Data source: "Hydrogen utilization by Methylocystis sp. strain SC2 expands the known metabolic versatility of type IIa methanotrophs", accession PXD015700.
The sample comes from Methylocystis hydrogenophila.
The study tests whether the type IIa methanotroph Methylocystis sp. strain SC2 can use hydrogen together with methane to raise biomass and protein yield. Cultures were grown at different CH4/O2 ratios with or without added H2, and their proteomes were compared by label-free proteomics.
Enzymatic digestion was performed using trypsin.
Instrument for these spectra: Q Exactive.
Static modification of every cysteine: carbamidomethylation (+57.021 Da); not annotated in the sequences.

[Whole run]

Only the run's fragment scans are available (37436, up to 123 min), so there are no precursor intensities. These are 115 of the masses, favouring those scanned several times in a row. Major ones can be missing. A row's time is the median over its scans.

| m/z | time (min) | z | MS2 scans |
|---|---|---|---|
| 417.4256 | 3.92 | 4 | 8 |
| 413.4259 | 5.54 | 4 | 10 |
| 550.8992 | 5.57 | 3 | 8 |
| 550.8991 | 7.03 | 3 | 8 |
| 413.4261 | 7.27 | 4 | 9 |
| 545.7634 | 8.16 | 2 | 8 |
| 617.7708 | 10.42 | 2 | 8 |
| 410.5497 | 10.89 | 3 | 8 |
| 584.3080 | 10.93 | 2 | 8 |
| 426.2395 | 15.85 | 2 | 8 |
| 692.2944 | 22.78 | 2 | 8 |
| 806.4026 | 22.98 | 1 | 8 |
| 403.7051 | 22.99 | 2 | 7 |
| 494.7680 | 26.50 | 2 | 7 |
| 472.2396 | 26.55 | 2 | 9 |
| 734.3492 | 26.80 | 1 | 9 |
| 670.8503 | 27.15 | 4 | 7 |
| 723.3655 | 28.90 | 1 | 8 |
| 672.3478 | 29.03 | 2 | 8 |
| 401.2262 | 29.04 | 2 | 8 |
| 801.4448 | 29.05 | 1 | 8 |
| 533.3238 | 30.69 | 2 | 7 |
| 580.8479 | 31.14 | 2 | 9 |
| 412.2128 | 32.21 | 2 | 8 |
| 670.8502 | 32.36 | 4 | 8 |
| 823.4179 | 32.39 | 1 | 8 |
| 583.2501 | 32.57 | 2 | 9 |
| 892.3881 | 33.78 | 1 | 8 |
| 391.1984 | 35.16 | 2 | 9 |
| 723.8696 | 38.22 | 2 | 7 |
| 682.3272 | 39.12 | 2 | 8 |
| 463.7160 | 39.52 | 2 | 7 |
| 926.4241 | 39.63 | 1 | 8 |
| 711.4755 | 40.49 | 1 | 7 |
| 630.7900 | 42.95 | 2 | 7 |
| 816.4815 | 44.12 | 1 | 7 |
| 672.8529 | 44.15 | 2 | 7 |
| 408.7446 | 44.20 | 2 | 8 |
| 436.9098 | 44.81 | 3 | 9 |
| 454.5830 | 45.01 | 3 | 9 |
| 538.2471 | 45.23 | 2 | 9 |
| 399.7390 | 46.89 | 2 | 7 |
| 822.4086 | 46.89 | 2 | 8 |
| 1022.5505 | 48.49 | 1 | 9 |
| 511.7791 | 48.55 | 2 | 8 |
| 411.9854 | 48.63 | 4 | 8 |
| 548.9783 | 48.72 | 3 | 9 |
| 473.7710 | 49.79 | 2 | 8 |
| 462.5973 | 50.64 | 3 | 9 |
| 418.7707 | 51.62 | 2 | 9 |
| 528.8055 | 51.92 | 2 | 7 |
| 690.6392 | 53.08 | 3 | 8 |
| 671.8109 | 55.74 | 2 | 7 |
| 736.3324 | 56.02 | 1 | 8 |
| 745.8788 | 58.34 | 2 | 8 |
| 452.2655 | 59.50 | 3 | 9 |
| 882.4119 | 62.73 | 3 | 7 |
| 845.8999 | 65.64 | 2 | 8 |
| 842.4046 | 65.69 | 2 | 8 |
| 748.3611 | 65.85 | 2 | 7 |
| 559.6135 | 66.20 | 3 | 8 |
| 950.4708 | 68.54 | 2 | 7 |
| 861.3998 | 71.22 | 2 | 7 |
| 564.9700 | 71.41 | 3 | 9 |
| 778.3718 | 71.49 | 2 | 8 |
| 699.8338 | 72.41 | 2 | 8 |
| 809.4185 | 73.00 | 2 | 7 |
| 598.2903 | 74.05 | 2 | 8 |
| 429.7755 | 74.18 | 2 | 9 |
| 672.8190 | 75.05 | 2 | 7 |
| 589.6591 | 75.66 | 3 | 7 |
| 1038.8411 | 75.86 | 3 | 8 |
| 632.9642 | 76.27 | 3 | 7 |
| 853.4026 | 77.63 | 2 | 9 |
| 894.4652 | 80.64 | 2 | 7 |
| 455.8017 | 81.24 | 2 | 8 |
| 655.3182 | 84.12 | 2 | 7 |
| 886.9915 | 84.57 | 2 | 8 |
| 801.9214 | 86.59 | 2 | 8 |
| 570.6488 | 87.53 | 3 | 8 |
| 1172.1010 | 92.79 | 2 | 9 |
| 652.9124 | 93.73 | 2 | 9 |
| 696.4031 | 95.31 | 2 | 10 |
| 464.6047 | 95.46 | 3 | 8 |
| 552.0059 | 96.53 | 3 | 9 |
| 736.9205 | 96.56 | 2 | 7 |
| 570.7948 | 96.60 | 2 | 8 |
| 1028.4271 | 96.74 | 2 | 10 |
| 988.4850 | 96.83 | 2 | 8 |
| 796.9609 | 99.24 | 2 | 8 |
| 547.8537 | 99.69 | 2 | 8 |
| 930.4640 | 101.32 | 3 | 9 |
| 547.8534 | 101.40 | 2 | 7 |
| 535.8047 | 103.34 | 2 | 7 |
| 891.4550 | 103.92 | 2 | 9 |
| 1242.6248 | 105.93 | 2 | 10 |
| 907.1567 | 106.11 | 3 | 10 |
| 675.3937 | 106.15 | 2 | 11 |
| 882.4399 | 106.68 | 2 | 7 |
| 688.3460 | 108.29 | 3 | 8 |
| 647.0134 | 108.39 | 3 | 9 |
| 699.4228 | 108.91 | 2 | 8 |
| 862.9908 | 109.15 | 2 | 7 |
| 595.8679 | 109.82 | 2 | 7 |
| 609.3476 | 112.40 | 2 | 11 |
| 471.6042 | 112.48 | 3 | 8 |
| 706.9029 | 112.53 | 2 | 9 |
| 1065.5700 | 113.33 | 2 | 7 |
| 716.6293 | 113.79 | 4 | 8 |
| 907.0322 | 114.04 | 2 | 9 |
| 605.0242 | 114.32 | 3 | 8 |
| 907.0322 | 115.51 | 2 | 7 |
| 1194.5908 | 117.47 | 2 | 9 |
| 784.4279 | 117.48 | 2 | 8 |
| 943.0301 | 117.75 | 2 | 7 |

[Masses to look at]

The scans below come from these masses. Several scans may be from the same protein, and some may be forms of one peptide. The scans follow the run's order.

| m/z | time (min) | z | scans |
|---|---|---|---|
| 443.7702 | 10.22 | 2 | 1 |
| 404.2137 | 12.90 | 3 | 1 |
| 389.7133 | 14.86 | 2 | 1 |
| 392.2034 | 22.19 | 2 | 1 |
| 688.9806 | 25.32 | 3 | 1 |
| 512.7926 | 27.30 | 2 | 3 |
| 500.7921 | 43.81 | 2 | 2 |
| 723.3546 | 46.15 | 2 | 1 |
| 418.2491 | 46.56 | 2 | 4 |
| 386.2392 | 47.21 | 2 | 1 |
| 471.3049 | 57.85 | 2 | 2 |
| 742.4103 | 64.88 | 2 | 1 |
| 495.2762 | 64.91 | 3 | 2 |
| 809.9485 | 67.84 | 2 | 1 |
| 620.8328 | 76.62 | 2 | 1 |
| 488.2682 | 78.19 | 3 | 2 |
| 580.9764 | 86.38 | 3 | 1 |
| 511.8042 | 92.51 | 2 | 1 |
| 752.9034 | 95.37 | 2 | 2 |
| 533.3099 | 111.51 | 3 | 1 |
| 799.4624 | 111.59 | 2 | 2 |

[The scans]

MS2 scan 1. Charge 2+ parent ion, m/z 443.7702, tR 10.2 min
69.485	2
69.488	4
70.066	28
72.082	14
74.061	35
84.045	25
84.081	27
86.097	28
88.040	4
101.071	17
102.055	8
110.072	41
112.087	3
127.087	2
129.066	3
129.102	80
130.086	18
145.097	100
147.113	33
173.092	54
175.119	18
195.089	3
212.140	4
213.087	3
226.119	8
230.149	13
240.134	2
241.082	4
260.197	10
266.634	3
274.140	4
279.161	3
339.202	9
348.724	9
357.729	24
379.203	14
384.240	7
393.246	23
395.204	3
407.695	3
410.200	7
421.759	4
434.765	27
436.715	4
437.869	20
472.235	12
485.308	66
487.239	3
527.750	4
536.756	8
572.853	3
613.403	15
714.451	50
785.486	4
Peak assignments: 70.066 Imm-P | 74.061 a1 | 84.045 Imm-Q-NH3 | 84.081 Imm-K-NH3 | 86.097 Imm-L/I | 101.071 Imm-Q | 129.102 y1-H2O | 130.086 y1-NH3 | 145.097 a2 | 147.113 y1 | 173.092 b2 | 212.140 int TK-H2O | 226.119 int PQ | 230.149 int TK | 260.197 y2 | 274.140 b3 | 339.202 int PQI | 348.724 y6-H2O++ | 357.729 y6++ | 384.240 y7-H2O++ | 393.246 y7++ | 434.765 parent-H2O++ | 485.308 y4 | 613.403 y5 | 714.451 y6 | 785.486 y7
Peptide: TATKPQIK
Match probability: 0.99

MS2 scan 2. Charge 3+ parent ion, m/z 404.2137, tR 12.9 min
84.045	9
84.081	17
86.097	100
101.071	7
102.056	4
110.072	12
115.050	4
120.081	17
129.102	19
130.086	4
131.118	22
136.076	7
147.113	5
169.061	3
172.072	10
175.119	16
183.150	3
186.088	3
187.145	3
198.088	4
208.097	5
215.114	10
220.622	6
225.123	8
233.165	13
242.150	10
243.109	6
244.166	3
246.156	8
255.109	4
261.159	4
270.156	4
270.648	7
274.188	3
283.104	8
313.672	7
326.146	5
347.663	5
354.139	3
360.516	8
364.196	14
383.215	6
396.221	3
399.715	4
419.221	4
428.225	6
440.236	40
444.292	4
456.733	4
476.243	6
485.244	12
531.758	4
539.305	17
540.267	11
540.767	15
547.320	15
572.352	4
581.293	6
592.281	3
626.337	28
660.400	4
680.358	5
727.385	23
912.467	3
Peak assignments: no ion series assigned
Peptide: not identified

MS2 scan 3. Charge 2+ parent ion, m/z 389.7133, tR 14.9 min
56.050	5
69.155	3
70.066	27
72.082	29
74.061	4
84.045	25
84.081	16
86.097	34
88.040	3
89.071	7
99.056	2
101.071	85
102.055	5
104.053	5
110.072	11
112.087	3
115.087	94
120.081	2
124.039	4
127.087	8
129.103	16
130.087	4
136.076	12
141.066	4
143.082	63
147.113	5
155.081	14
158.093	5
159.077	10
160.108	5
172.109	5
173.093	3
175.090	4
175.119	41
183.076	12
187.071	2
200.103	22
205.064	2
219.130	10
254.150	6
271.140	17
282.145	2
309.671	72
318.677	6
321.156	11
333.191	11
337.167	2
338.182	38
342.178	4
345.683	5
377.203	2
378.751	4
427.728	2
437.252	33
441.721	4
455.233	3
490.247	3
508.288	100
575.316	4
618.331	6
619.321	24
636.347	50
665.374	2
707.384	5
Peak assignments: 72.082 Imm-V | 84.045 Imm-Q-NH3 | 101.071 Imm-Q | 112.087 Imm-R-NH3 | 115.087 a2 | 136.076 Imm-Y | 143.082 b2 | 158.093 y1-NH3 | 172.109 int AQ-CO | 175.119 y1 | 200.103 int AQ | 271.140 b3 | 318.677 y5++ | 321.156 y2-NH3 | 338.182 y2 | 342.178 b4 | 345.683 y6-NH3++ | 437.252 y3 | 508.288 y4 | 619.321 y5-NH3 | 636.347 y5 | 707.384 y6
Peptide: AAQAVYR
Match probability: 0.99

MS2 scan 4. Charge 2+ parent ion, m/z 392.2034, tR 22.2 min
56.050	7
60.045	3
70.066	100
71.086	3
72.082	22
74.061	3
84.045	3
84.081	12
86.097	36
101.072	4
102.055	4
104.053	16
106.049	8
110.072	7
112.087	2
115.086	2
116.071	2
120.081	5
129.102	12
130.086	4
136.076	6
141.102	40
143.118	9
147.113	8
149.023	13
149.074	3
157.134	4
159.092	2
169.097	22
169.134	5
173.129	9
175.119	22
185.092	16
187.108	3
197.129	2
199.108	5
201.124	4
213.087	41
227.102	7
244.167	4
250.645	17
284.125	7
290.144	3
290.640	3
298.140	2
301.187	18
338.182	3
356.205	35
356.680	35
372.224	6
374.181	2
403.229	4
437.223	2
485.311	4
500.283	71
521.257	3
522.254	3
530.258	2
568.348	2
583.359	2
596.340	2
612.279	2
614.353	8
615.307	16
Peak assignments: 70.066 Imm-P | 86.097 Imm-L/I | 112.087 Imm-R-NH3 | 141.102 a2 | 169.097 b2 | 175.119 y1 | 185.092 int PD-CO | 213.087 int PD | 250.645 y4++ | 284.125 b3 | 290.144 y2 | 356.680 y6++ | 403.229 y3 | 500.283 y4 | 615.307 y5
Peptide: APDPIDR
Match probability: 0.99

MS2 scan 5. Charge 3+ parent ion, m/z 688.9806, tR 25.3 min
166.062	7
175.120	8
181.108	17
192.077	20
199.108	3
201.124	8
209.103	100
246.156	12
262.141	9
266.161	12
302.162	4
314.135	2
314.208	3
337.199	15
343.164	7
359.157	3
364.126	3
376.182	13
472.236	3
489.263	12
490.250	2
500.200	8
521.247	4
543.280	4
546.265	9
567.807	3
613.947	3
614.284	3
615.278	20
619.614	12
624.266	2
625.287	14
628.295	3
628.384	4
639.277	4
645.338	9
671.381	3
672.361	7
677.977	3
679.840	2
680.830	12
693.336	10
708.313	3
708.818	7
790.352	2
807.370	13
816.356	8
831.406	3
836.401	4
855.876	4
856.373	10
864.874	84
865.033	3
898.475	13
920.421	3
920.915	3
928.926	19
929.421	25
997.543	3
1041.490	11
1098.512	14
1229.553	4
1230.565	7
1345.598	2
Peak assignments: 175.120 y1 | 181.108 a2 | 199.108 int PT | 209.103 b2 | 246.156 y2 | 266.161 int HK | 314.135 int PTD | 337.199 b3 | 500.200 int PTDAD | 521.247 y10++ | 546.265 y6 | 615.278 y12++ | 693.336 y7 | 708.313 y14++ | 790.352 y8-NH3 | 807.370 y8 | 816.356 y16++ | 836.401 b8 | 855.876 y17-H2O++ | 856.373 y17-NH3++ | 864.874 y17++ | 920.421 y18-NH3++ | 920.915 y18-NH3++ isotope | 928.926 y18++ | 929.421 y18++ isotope | 1041.490 y10 | 1098.512 y11 | 1229.553 y12
Peptide: AHKPTDADMGPHNFGGGEAR
Match probability: 0.99

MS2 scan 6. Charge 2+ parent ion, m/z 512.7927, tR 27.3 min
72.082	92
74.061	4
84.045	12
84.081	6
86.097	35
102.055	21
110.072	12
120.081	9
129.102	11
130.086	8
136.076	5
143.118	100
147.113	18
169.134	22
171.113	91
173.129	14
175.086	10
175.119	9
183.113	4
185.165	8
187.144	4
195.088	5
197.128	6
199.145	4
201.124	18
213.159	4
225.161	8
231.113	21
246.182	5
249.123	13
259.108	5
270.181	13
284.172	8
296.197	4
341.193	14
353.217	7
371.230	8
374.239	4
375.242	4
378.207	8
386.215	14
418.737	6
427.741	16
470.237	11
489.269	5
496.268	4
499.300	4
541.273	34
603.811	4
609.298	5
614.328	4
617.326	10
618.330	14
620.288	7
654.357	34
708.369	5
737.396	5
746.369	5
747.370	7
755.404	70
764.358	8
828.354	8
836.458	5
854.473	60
Peak assignments: 72.082 Imm-V | 74.061 Imm-T | 84.045 Imm-E-H2O | 84.081 Imm-K-NH3 | 86.097 Imm-L/I | 102.055 Imm-E | 110.072 Imm-H | 129.102 y1-H2O | 130.086 y1-NH3 | 143.118 a2 | 147.113 y1 | 171.113 b2 | 173.129 int VT-CO | 183.113 int VT-H2O | 195.088 int GH | 199.145 int VV | 201.124 int VT | 270.181 b3 | 284.172 y2 | 341.193 y3 | 353.217 b4-H2O | 371.230 b4 | 378.207 y7++ | 418.737 y8-H2O++ | 427.741 y8++ | 470.237 y4 | 541.273 y5 | 654.357 y6 | 737.396 y7-H2O | 755.404 y7 | 836.458 y8-H2O | 854.473 y8
Peptide: AVVTLAEGHK
Match probability: 0.99

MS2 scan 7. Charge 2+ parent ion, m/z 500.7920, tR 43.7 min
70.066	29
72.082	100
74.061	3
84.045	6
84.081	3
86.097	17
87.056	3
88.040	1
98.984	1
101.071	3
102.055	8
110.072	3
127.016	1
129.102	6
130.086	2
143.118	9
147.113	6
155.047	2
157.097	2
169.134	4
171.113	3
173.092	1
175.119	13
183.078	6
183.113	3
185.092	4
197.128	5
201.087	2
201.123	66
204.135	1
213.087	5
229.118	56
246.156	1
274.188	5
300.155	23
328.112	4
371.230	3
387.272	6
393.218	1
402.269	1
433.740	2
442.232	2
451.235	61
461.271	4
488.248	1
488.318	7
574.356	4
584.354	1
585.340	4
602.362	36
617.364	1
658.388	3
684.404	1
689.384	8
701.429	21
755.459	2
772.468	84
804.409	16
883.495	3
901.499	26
Peak assignments: 72.082 Imm-V | 74.061 Imm-T | 84.045 Imm-E-H2O | 86.097 Imm-L/I | 87.056 Imm-N | 102.055 Imm-E | 143.118 int AV-CO | 171.113 int AV | 173.092 int EA-CO | 175.119 y1 | 183.078 int EA-H2O | 201.087 int EA | 201.123 a2 | 229.118 b2 | 274.188 y2 | 300.155 b3 | 387.272 y3 | 488.318 y4 | 584.354 y5-H2O | 585.340 y5-NH3 | 602.362 y5 | 684.404 y6-NH3 | 701.429 y6 | 772.468 y7 | 883.495 y8-H2O
Peptide: VEAVNTLVR
Match probability: 0.99

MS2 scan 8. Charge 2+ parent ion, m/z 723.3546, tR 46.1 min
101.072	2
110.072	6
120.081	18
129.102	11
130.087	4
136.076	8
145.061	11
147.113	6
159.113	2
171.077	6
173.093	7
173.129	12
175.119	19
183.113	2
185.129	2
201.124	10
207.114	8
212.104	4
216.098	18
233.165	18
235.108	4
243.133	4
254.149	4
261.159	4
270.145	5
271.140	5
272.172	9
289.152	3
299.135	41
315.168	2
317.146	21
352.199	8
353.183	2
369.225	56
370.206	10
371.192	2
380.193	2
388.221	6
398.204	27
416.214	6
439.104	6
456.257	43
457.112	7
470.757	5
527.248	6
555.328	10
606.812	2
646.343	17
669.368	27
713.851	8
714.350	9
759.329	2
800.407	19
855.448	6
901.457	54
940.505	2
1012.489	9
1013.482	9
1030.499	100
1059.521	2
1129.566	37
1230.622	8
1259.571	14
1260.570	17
Peak assignments: 145.061 b2 | 173.093 int AT | 173.129 int TV-CO | 175.119 y1 | 183.113 int TV-H2O | 201.124 int TV | 216.098 b3 | 272.172 y2 | 289.152 a4 | 299.135 b4-H2O | 317.146 b4 | 352.199 y3-NH3 | 369.225 y3 | 388.221 a5 | 398.204 b5-H2O | 416.214 b5 | 456.257 y4 | 527.248 b6-H2O | 555.328 y5 | 606.812 y11-H2O++ | 669.368 y6 | 714.350 parent-H2O++ | 759.329 b8-H2O | 800.407 y7 | 901.457 y8 | 1012.489 y9-H2O | 1013.482 y9-NH3 | 1030.499 y9 | 1129.566 y10 | 1230.622 y11
Peptide: SGATVETMNVSPPR
Match probability: 0.99

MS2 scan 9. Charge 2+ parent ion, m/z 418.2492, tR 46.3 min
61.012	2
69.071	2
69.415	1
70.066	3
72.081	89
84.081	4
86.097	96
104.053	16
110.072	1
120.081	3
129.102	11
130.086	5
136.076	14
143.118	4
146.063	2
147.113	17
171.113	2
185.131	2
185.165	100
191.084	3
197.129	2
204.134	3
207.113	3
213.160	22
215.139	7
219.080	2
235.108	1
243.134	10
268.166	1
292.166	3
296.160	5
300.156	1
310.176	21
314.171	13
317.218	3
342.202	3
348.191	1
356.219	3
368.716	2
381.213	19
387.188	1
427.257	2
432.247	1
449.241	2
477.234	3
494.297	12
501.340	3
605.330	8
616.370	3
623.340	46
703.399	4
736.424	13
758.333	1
Peak assignments: 72.081 Imm-V | 84.081 Imm-K-NH3 | 86.097 Imm-L/I | 129.102 y1-H2O | 130.086 y1-NH3 | 136.076 Imm-Y | 147.113 y1 | 185.165 a2 | 207.113 int AY-CO | 213.160 b2 | 215.139 int IE-CO | 235.108 int AY | 243.134 int IE | 292.166 y2-H2O | 296.160 int EIA-H2O | 310.176 y2 | 314.171 int EIA | 342.202 b3 | 348.191 int IAY | 356.219 int IEI | 368.716 y6++ | 381.213 y3 | 427.257 int IEIA | 477.234 int EIAY | 494.297 y4 | 605.330 y5-H2O | 623.340 y5 | 736.424 y6
Peptide: VIEIAYK
Match probability: 0.99

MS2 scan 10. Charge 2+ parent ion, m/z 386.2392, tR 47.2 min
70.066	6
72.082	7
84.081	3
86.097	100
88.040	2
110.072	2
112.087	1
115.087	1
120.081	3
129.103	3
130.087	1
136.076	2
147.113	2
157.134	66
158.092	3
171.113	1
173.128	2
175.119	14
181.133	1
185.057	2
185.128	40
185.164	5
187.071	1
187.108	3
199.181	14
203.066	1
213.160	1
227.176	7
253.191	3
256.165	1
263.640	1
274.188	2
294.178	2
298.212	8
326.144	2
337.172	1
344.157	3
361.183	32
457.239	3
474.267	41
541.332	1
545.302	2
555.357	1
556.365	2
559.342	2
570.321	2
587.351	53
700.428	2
Peak assignments: 86.097 Imm-L/I | 112.087 Imm-R-NH3 | 157.134 a2 | 158.092 y1-NH3 | 171.113 int LG | 175.119 y1 | 185.128 b2 | 187.071 int GE | 199.181 int LL-CO | 227.176 int LL | 294.178 y5++ | 298.212 b3 | 344.157 y3-NH3 | 361.183 y3 | 457.239 y4-NH3 | 474.267 y4 | 570.321 y5-NH3 | 587.351 y5
Peptide: ALLLGER
Match probability: 0.45
Other possibilities: AILLGER - 0.45

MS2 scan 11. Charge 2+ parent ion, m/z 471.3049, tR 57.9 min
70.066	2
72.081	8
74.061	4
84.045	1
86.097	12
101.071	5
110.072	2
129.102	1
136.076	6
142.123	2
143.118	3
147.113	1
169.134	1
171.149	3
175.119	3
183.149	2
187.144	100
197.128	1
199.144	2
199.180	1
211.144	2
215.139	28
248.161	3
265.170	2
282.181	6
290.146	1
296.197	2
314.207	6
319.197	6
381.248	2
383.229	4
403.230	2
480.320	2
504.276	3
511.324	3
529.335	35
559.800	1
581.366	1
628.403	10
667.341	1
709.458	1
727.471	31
Peak assignments: no ion series assigned
Peptide: unidentified

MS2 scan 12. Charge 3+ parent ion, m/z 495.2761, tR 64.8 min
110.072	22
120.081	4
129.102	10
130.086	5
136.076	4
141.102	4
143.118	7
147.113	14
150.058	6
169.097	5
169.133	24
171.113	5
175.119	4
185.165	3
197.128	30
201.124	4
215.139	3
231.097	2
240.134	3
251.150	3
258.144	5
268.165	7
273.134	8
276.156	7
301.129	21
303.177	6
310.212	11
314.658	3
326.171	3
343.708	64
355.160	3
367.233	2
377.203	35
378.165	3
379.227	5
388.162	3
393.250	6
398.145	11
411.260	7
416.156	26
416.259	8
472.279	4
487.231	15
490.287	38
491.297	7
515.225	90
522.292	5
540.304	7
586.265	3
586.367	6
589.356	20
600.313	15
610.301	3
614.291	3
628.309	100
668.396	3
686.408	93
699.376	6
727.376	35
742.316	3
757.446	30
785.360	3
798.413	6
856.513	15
Peak assignments: 110.072 Imm-H | 129.102 y1-H2O | 130.086 y1-NH3 | 136.076 Imm-Y | 141.102 int AP-CO | 143.118 int VA-CO | 147.113 y1 | 169.097 int AP | 169.133 int PV-CO | 171.113 int VA | 197.128 int PV | 215.139 int IT | 231.097 int TE | 258.144 y2-H2O | 268.165 int VAP | 273.134 a2 | 276.156 y2 | 301.129 b2 | 310.212 int PVI | 314.658 b5++ | 343.708 y6++ | 367.233 int VAPV | 377.203 y3 | 378.165 int YDV | 379.227 y7++ | 388.162 a3 | 398.145 b3-H2O | 411.260 int PVIT | 416.156 b3 | 472.279 y4-H2O | 487.231 a4 | 490.287 y4 | 515.225 b4 | 540.304 int PVITE | 589.356 y5 | 600.313 a5 | 610.301 b5-H2O | 628.309 b5 | 668.396 y6-H2O | 686.408 y6 | 727.376 b6 | 757.446 y7 | 798.413 b7 | 856.513 y8
Peptide: HYDVIVAPVITEK
Match probability: 0.99

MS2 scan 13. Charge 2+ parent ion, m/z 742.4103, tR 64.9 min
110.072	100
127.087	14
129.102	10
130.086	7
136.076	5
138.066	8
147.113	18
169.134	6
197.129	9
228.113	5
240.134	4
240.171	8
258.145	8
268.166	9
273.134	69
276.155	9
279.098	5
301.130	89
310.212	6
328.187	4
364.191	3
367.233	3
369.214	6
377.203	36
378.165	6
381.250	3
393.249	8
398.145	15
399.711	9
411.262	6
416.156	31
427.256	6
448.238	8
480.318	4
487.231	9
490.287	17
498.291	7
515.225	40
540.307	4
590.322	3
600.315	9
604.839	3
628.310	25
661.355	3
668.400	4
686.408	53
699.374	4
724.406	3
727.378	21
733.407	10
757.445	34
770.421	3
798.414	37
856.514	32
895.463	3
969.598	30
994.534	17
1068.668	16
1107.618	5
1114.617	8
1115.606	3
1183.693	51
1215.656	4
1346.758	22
The same neutral mass as scan 12, in a different charge state and at about the same time. Recurring here: that scan's b7, y1, y2, y3, y4, y6, y7 and y8.
Peak assignments: 110.072 Imm-H | 129.102 y1-H2O | 130.086 y1-NH3 | 136.076 Imm-Y | 147.113 y1 | 169.134 int PV-CO | 197.129 int PV | 258.145 y2-H2O | 268.166 int VAP | 273.134 a2 | 276.155 y2 | 279.098 int YD | 301.130 b2 | 310.212 int PVI | 328.187 int DVI | 364.191 b6++ | 367.233 int VAPV | 377.203 y3 | 378.165 int YDV | 381.250 int IVAP | 398.145 b3-H2O | 399.711 b7++ | 411.262 int PVIT | 416.156 b3 | 427.256 int DVIV | 448.238 b8++ | 487.231 a4 | 490.287 y4 | 515.225 b4 | 540.307 int PVITE | 600.315 a5 | 604.839 b11++ | 628.310 b5 | 668.400 y6-H2O | 686.408 y6 | 727.378 b6 | 733.407 parent-H2O++ | 757.445 y7 | 770.421 a7 | 798.414 b7 | 856.514 y8 | 895.463 b8 | 969.598 y9 | 994.534 b9 | 1068.668 y10 | 1107.618 b10 | 1183.693 y11 | 1346.758 y12
Peptide: HYDVIVAPVITEK
Match probability: 0.99

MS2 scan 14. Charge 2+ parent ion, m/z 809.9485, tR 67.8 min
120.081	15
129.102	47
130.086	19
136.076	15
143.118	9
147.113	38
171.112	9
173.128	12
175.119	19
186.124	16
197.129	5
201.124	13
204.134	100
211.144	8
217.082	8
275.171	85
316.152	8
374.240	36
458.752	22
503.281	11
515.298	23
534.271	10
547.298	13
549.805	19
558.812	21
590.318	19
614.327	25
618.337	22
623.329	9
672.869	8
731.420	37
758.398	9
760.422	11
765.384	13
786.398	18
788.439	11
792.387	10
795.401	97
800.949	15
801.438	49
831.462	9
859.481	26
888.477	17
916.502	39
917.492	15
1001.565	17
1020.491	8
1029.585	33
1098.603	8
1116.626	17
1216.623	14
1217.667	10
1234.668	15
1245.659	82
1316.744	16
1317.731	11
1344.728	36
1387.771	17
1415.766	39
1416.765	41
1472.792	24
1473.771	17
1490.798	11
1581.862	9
Peak assignments: 129.102 y1-H2O | 130.086 y1-NH3 | 136.076 Imm-Y | 143.118 int LG-CO | 147.113 y1 | 171.112 int LG | 173.128 int LS-CO | 186.124 y2-H2O | 201.124 int LS | 204.134 y2 | 217.082 int SE | 275.171 y3 | 316.152 int SEV | 374.240 y4 | 458.752 b9++ | 503.281 y5 | 515.298 b10++ | 547.298 b4 | 549.805 b11-H2O++ | 558.812 b11++ | 590.318 y6 | 614.327 b12-H2O++ | 618.337 b5 | 623.329 b12++ | 672.869 b13++ | 731.420 b6 | 760.422 y8 | 788.439 b7 | 800.949 parent-H2O++ | 801.438 parent-NH3++ | 831.462 y9 | 859.481 b8 | 888.477 y10 | 916.502 b9 | 1001.565 y11 | 1029.585 b10 | 1098.603 b11-H2O | 1116.626 b11 | 1217.667 a12 | 1245.659 b12 | 1344.728 b13 | 1387.771 a14 | 1415.766 b14 | 1416.765 b14 isotope | 1472.792 b15
Peptide: RYNLALGAGLSEVAGK
Match probability: 0.99

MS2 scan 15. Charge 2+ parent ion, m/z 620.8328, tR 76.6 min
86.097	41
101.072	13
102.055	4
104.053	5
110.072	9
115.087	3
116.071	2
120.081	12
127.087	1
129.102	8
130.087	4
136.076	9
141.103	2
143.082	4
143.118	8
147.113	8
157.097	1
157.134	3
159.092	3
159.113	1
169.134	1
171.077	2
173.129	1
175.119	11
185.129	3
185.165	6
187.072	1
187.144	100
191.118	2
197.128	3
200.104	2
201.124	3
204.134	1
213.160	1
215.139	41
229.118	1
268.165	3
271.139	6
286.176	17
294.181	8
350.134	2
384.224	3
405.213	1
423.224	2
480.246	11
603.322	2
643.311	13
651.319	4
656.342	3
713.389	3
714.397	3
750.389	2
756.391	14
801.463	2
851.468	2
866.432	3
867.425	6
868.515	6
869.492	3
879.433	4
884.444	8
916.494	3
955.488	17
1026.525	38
Peak assignments: 86.097 Imm-L/I | 101.072 Imm-Q | 102.055 Imm-E | 115.087 int AA-CO | 120.081 Imm-F | 129.102 y1-H2O | 130.087 y1-NH3 | 136.076 Imm-Y | 143.082 int AA | 147.113 y1 | 157.134 int LA-CO | 185.129 int LA | 187.072 int GE | 187.144 a2 | 197.128 b2-H2O | 200.104 int AQ | 215.139 b2 | 268.165 b3-H2O | 271.139 int AAQ | 286.176 b3 | 294.181 y2 | 350.134 int YGE | 384.224 int LAAQ | 405.213 y3-H2O | 423.224 y3 | 480.246 y4 | 643.311 y5 | 756.391 y6 | 867.425 y7-NH3 | 884.444 y7 | 955.488 y8 | 1026.525 y9
Peptide: TLAAQLYGEFK
Match probability: 0.99

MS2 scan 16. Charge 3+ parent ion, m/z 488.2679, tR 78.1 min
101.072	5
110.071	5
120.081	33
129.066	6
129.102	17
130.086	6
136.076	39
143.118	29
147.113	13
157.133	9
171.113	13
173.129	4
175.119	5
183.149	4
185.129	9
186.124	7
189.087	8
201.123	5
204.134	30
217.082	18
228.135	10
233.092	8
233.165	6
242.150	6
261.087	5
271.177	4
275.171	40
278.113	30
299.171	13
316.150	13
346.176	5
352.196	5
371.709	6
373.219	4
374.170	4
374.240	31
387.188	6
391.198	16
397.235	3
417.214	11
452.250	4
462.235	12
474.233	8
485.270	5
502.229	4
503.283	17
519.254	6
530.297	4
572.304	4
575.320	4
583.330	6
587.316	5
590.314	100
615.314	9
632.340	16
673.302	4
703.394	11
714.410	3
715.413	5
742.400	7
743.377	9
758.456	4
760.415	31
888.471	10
Compared with scan 14, the neutral mass is about 156.10 Da lighter. The peaks in common include scan 14's y1, y2, y3, y4, y5, y6, y8 and y10. Shifted by that mass: that scan's b4 to 391.198 (b3 here), b5 to 462.235 (b4 here), b6 to 575.320 (b5 here), b7 to 632.340 (b6 here).
Peak assignments: 101.072 int GA-CO | 129.066 int GA | 129.102 y1-H2O | 130.086 y1-NH3 | 136.076 Imm-Y | 143.118 int LG-CO | 147.113 y1 | 157.133 int LA-CO | 171.113 int LG | 173.129 int LS-CO | 185.129 int LA | 186.124 y2-H2O | 189.087 int SE-CO | 201.123 int LS | 204.134 y2 | 217.082 int SE | 228.135 int NL | 242.150 int ALG | 261.087 b2-NH3 | 275.171 y3 | 278.113 b2 | 299.171 int NLA | 316.150 int SEV | 371.709 y8-H2O++ | 374.170 b3-NH3 | 374.240 y4 | 387.188 int GLSE | 391.198 b3 | 462.235 b4 | 485.270 y5-H2O | 503.283 y5 | 572.304 y6-H2O | 575.320 b5 | 590.314 y6 | 615.314 b6-NH3 | 632.340 b6 | 703.394 y7 | 743.377 b8-NH3 | 760.415 y8 | 888.471 y10
Peptide: YNLALGAGLSEVAGK
Match probability: 0.99

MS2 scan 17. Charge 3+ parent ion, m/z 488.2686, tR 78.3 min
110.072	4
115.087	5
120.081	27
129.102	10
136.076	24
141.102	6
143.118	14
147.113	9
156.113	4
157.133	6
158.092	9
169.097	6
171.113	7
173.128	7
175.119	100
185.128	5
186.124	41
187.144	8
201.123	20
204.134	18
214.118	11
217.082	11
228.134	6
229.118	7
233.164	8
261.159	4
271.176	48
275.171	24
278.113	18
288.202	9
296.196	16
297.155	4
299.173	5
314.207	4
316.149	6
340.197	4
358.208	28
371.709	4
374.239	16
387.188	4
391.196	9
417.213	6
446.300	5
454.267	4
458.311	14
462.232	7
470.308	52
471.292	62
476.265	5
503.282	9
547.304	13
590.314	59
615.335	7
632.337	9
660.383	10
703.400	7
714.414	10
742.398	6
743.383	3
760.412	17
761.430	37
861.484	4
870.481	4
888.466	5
The same precursor as scan 16 and at about the same time. Shared peaks include that scan's b6, y1, y2, y3, y4, y5, y6 and y7.
Peak assignments: 129.102 y1-H2O | 136.076 Imm-Y | 147.113 y1 | 186.124 y2-H2O | 204.134 y2 | 228.134 int VAG | 275.171 y3 | 278.113 b2 | 299.173 int NLA | 316.149 int SEV | 371.709 y8-H2O++ | 374.239 y4 | 387.188 int GLSE | 391.196 b3 | 462.232 b4 | 503.282 y5 | 590.314 y6 | 632.337 b6 | 703.400 y7
Peptide: YNLALGAGLSEVAGK
Match probability: 0.99

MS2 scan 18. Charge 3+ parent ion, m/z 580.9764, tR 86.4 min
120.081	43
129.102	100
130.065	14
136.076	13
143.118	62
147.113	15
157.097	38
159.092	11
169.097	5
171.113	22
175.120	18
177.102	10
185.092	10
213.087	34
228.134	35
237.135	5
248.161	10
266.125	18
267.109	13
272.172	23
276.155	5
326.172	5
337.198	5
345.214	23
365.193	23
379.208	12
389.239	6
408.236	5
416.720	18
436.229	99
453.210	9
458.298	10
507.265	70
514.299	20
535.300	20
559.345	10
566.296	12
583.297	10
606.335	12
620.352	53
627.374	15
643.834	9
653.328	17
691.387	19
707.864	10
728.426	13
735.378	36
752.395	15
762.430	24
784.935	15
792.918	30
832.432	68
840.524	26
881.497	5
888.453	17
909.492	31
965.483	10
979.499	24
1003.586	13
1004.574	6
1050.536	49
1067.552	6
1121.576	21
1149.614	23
Peak assignments: 120.081 Imm-F | 129.102 a2 | 143.118 int VA-CO | 157.097 b2 | 171.113 int VA | 175.120 y1 | 185.092 int PD-CO | 213.087 int PD | 228.134 b3 | 237.135 int HV | 266.125 int GAH | 326.172 int PDL | 365.193 int VGAH | 379.208 y3 | 416.720 y8++ | 436.229 y4 | 507.265 y5 | 566.296 y11-H2O++ | 620.352 y6 | 643.834 y12++ | 691.387 b8 | 707.864 y14++ | 735.378 y7 | 762.430 b9 | 792.918 y16++ | 832.432 y8 | 881.497 a10 | 909.492 b10 | 979.499 y9 | 1050.536 y10 | 1121.576 b12 | 1149.614 y11
Peptide: GVAVGAHVAFPDLAGFGR
Match probability: 0.99

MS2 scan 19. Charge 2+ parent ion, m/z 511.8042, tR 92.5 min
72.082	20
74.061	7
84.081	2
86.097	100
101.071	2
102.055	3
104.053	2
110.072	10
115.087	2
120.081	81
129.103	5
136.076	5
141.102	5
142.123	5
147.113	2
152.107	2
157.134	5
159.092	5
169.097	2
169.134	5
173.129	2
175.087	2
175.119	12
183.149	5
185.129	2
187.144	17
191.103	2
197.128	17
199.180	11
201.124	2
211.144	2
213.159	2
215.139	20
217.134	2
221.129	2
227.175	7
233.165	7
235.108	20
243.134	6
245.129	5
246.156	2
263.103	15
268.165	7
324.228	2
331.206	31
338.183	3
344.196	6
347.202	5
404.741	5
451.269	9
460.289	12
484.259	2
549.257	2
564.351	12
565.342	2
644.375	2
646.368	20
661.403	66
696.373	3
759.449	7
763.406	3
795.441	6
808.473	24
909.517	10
Peak assignments: 74.061 Imm-T | 86.097 Imm-L/I | 120.081 Imm-F | 136.076 Imm-Y | 175.119 y1 | 183.149 int PL-CO | 187.144 a2 | 197.128 b2-H2O | 199.180 int LL-CO | 211.144 int PL | 215.139 b2 | 217.134 int FP-CO | 227.175 int LL | 245.129 int FP | 324.228 int PLL | 331.206 y5++ | 338.183 y2 | 344.196 b3-H2O | 404.741 y6++ | 451.269 y3 | 564.351 y4 | 644.375 y5-NH3 | 661.403 y5 | 808.473 y6 | 909.517 y7
Peptide: LTFPLLYR
Match probability: 0.99

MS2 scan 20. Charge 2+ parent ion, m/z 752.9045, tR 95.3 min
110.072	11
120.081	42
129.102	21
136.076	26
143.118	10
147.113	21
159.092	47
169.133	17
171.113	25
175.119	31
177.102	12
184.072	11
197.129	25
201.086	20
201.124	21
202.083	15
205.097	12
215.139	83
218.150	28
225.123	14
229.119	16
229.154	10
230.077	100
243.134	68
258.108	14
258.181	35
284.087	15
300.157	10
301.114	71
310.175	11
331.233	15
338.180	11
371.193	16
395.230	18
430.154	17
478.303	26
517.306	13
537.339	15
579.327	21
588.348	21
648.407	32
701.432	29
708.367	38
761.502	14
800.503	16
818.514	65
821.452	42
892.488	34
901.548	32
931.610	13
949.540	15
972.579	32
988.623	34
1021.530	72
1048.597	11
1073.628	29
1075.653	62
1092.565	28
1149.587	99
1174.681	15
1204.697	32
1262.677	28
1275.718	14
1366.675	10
Peak assignments: 120.081 Imm-F | 129.102 y1-H2O | 147.113 y1 | 201.124 y2-NH3 | 202.083 a2 | 218.150 y2 | 230.077 b2 | 284.087 b3-NH3 | 301.114 b3 | 331.233 y3 | 430.154 b4 | 478.303 y4 | 648.407 y6 | 761.502 y7 | 818.514 y8 | 931.610 y9 | 988.623 y10 | 1075.653 y11 | 1204.697 y12 | 1275.718 y13
Peptide: NDAESGLGLGLFIAK
Match probability: 0.99

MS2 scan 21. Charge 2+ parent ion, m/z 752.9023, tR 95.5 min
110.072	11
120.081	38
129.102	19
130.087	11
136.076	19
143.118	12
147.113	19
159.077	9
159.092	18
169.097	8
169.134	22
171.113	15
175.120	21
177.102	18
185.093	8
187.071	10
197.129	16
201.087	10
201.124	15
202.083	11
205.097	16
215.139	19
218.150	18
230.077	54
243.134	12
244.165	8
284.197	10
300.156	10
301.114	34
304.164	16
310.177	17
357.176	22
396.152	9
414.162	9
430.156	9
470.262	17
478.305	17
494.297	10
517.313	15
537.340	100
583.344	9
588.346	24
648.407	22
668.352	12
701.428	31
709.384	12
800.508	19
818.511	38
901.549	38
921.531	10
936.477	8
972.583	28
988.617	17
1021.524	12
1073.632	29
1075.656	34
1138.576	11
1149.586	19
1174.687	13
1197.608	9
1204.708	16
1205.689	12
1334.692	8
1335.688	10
The same precursor as scan 20 and at about the same time. Recurring here: that scan's y1, y2, y4, y6, y8, y10, y11 and y12.
Peak assignments: 120.081 Imm-F | 129.102 y1-H2O | 130.087 y1-NH3 | 147.113 y1 | 201.124 y2-NH3 | 202.083 a2 | 218.150 y2 | 230.077 b2 | 284.197 int LGL | 301.114 b3 | 430.156 b4 | 478.305 y4 | 648.407 y6 | 818.511 y8 | 988.617 y10 | 1075.656 y11 | 1204.708 y12
Peptide: NDAESGLGLGLFIAK
Match probability: 0.99

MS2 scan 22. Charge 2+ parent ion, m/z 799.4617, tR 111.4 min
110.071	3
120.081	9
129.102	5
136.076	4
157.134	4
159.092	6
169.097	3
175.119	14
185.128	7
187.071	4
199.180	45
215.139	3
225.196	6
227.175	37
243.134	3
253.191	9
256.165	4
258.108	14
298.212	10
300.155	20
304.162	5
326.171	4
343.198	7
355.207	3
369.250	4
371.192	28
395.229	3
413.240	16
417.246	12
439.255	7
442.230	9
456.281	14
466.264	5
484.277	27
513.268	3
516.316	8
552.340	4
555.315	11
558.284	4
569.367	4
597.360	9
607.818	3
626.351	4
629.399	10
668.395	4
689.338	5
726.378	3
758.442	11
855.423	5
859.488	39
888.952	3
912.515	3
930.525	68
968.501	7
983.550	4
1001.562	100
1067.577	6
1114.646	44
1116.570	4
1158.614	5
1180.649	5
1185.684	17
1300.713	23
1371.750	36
Peak assignments: 157.134 int LA-CO | 175.119 y1 | 185.128 int LA | 187.071 int AD | 199.180 a2 | 215.139 int EL-CO | 227.175 b2 | 243.134 int EL | 256.165 int ALA | 258.108 int ADA | 298.212 b3 | 300.155 int LAD | 304.162 y2 | 371.192 int LADA | 395.229 b4-H2O | 413.240 b4 | 417.246 y3 | 456.281 a5 | 466.264 b5-H2O | 484.277 b5 | 516.316 y4 | 569.367 a6 | 597.360 b6 | 629.399 y5 | 668.395 b7 | 758.442 y6 | 859.488 y7 | 912.515 y8-H2O | 930.525 y8 | 983.550 y9-H2O | 1001.562 y9 | 1114.646 y10 | 1185.684 y11 | 1300.713 y12 | 1371.750 y13
Peptide: LLADALAATELVLER
Match probability: 0.99

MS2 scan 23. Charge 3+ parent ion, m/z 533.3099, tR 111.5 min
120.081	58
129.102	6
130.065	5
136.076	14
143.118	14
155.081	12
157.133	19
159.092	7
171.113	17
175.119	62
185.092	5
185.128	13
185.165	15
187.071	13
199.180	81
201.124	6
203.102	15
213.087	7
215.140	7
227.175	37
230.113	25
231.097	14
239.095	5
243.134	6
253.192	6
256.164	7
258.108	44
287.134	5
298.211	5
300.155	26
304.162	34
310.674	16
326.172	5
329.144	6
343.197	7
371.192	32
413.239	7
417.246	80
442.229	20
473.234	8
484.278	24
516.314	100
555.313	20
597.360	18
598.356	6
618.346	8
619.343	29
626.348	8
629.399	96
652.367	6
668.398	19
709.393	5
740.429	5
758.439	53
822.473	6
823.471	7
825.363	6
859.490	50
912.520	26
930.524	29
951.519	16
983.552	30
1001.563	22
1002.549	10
Same neutral mass as scan 22, at another charge and at about the same time. Shared peaks include that scan's y2, y3, y4, y5, y6, y7, y8 and y9.
Peak assignments: 157.133 int LA-CO | 175.119 y1 | 185.128 int LA | 187.071 int AD | 199.180 a2 | 203.102 int TE-CO | 213.087 int TE-H2O | 215.140 int EL-CO | 227.175 b2 | 231.097 int TE | 243.134 int EL | 256.164 int ALA | 258.108 int ADA | 287.134 y2-NH3 | 298.211 b3 | 300.155 int LAD | 304.162 y2 | 371.192 int LADA | 413.239 b4 | 417.246 y3 | 484.278 b5 | 516.314 y4 | 597.360 b6 | 629.399 y5 | 668.398 b7 | 740.429 y6-H2O | 758.439 y6 | 822.473 b9-H2O | 859.490 y7 | 912.520 y8-H2O | 930.524 y8 | 951.519 b10-H2O | 983.552 y9-H2O | 1001.563 y9
Peptide: LLADALAATELVLER
Match probability: 0.99

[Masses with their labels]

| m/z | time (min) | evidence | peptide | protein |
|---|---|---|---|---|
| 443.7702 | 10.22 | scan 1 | TATKPQIK | rplW |
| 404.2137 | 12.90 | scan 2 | unlabelled | - |
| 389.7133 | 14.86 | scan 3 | AAQAVYR | Serine--glyoxylate aminotransferase (A0A3G8M626) |
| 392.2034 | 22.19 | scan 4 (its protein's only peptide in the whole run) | APDPIDR | Helix-turn-helix transcriptional regulator (A0A3G8M2D0) (rests on one peptide) |
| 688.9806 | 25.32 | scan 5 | AHKPTDADMGPHNFGGGEAR | uvrB |
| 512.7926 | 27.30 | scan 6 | AVVTLAEGHK | rplW |
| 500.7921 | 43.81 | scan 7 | VEAVNTLVR | rplW |
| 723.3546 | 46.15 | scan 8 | SGATVETMNVSPPR | histidine kinase (A0A3G8M4M7) |
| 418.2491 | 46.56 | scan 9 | VIEIAYK | Serine--glyoxylate aminotransferase (A0A3G8M626) |
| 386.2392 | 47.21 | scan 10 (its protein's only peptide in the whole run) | ALLLGER (I or L uncertain) | MFS transporter (A0A9W6GVU0) (rests on one peptide) |
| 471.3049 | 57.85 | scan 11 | unlabelled | - |
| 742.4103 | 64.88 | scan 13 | HYDVIVAPVITEK | rplW |
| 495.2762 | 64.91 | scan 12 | HYDVIVAPVITEK | rplW |
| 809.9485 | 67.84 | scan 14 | RYNLALGAGLSEVAGK | Serine--glyoxylate aminotransferase (A0A3G8M626) |
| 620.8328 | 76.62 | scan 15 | TLAAQLYGEFK | uvrB |
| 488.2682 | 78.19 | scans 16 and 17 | YNLALGAGLSEVAGK | Serine--glyoxylate aminotransferase (A0A3G8M626) |
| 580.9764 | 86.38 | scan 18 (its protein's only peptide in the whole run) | GVAVGAHVAFPDLAGFGR | pxpA (rests on one peptide) |
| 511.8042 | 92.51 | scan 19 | LTFPLLYR | histidine kinase (A0A3G8M4M7) |
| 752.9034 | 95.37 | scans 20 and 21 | NDAESGLGLGLFIAK | histidine kinase (A0A3G8M4M7) |
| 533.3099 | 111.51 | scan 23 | LLADALAATELVLER | histidine kinase (A0A3G8M4M7) |
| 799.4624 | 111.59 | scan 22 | LLADALAATELVLER | histidine kinase (A0A3G8M4M7) |

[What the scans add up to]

- Scans 1, 6, 7, 12 and 13: 4 peptides of Large ribosomal subunit protein uL23 (rplW, A0ABX6EIG2, Methylocystis rosea). These scans cover residues 7-19, 36-43, 54-62 and 82-91 of its 98 residues.
- Scans 3, 9, 14, 16 and 17: 4 peptides of Serine--glyoxylate aminotransferase (EHO51_12220, A0A3G8M626, Methylocystis rosea). These scans cover residues 321-343 and 384-390 of its 397 residues.
- Scans 5 and 15: 2 peptides of UvrABC system protein B (uvrB, A0A3G8M4Z2, Methylocystis rosea). These scans cover residues 219-229 and 841-860 of its 890 residues.
- Scans 8, 19, 20, 21, 22 and 23: 4 peptides of histidine kinase (EHO51_05710, A0A3G8M4M7, Methylocystis rosea). These scans cover residues 152-159, 186-200, 383-397 and 403-416 of its 444 residues.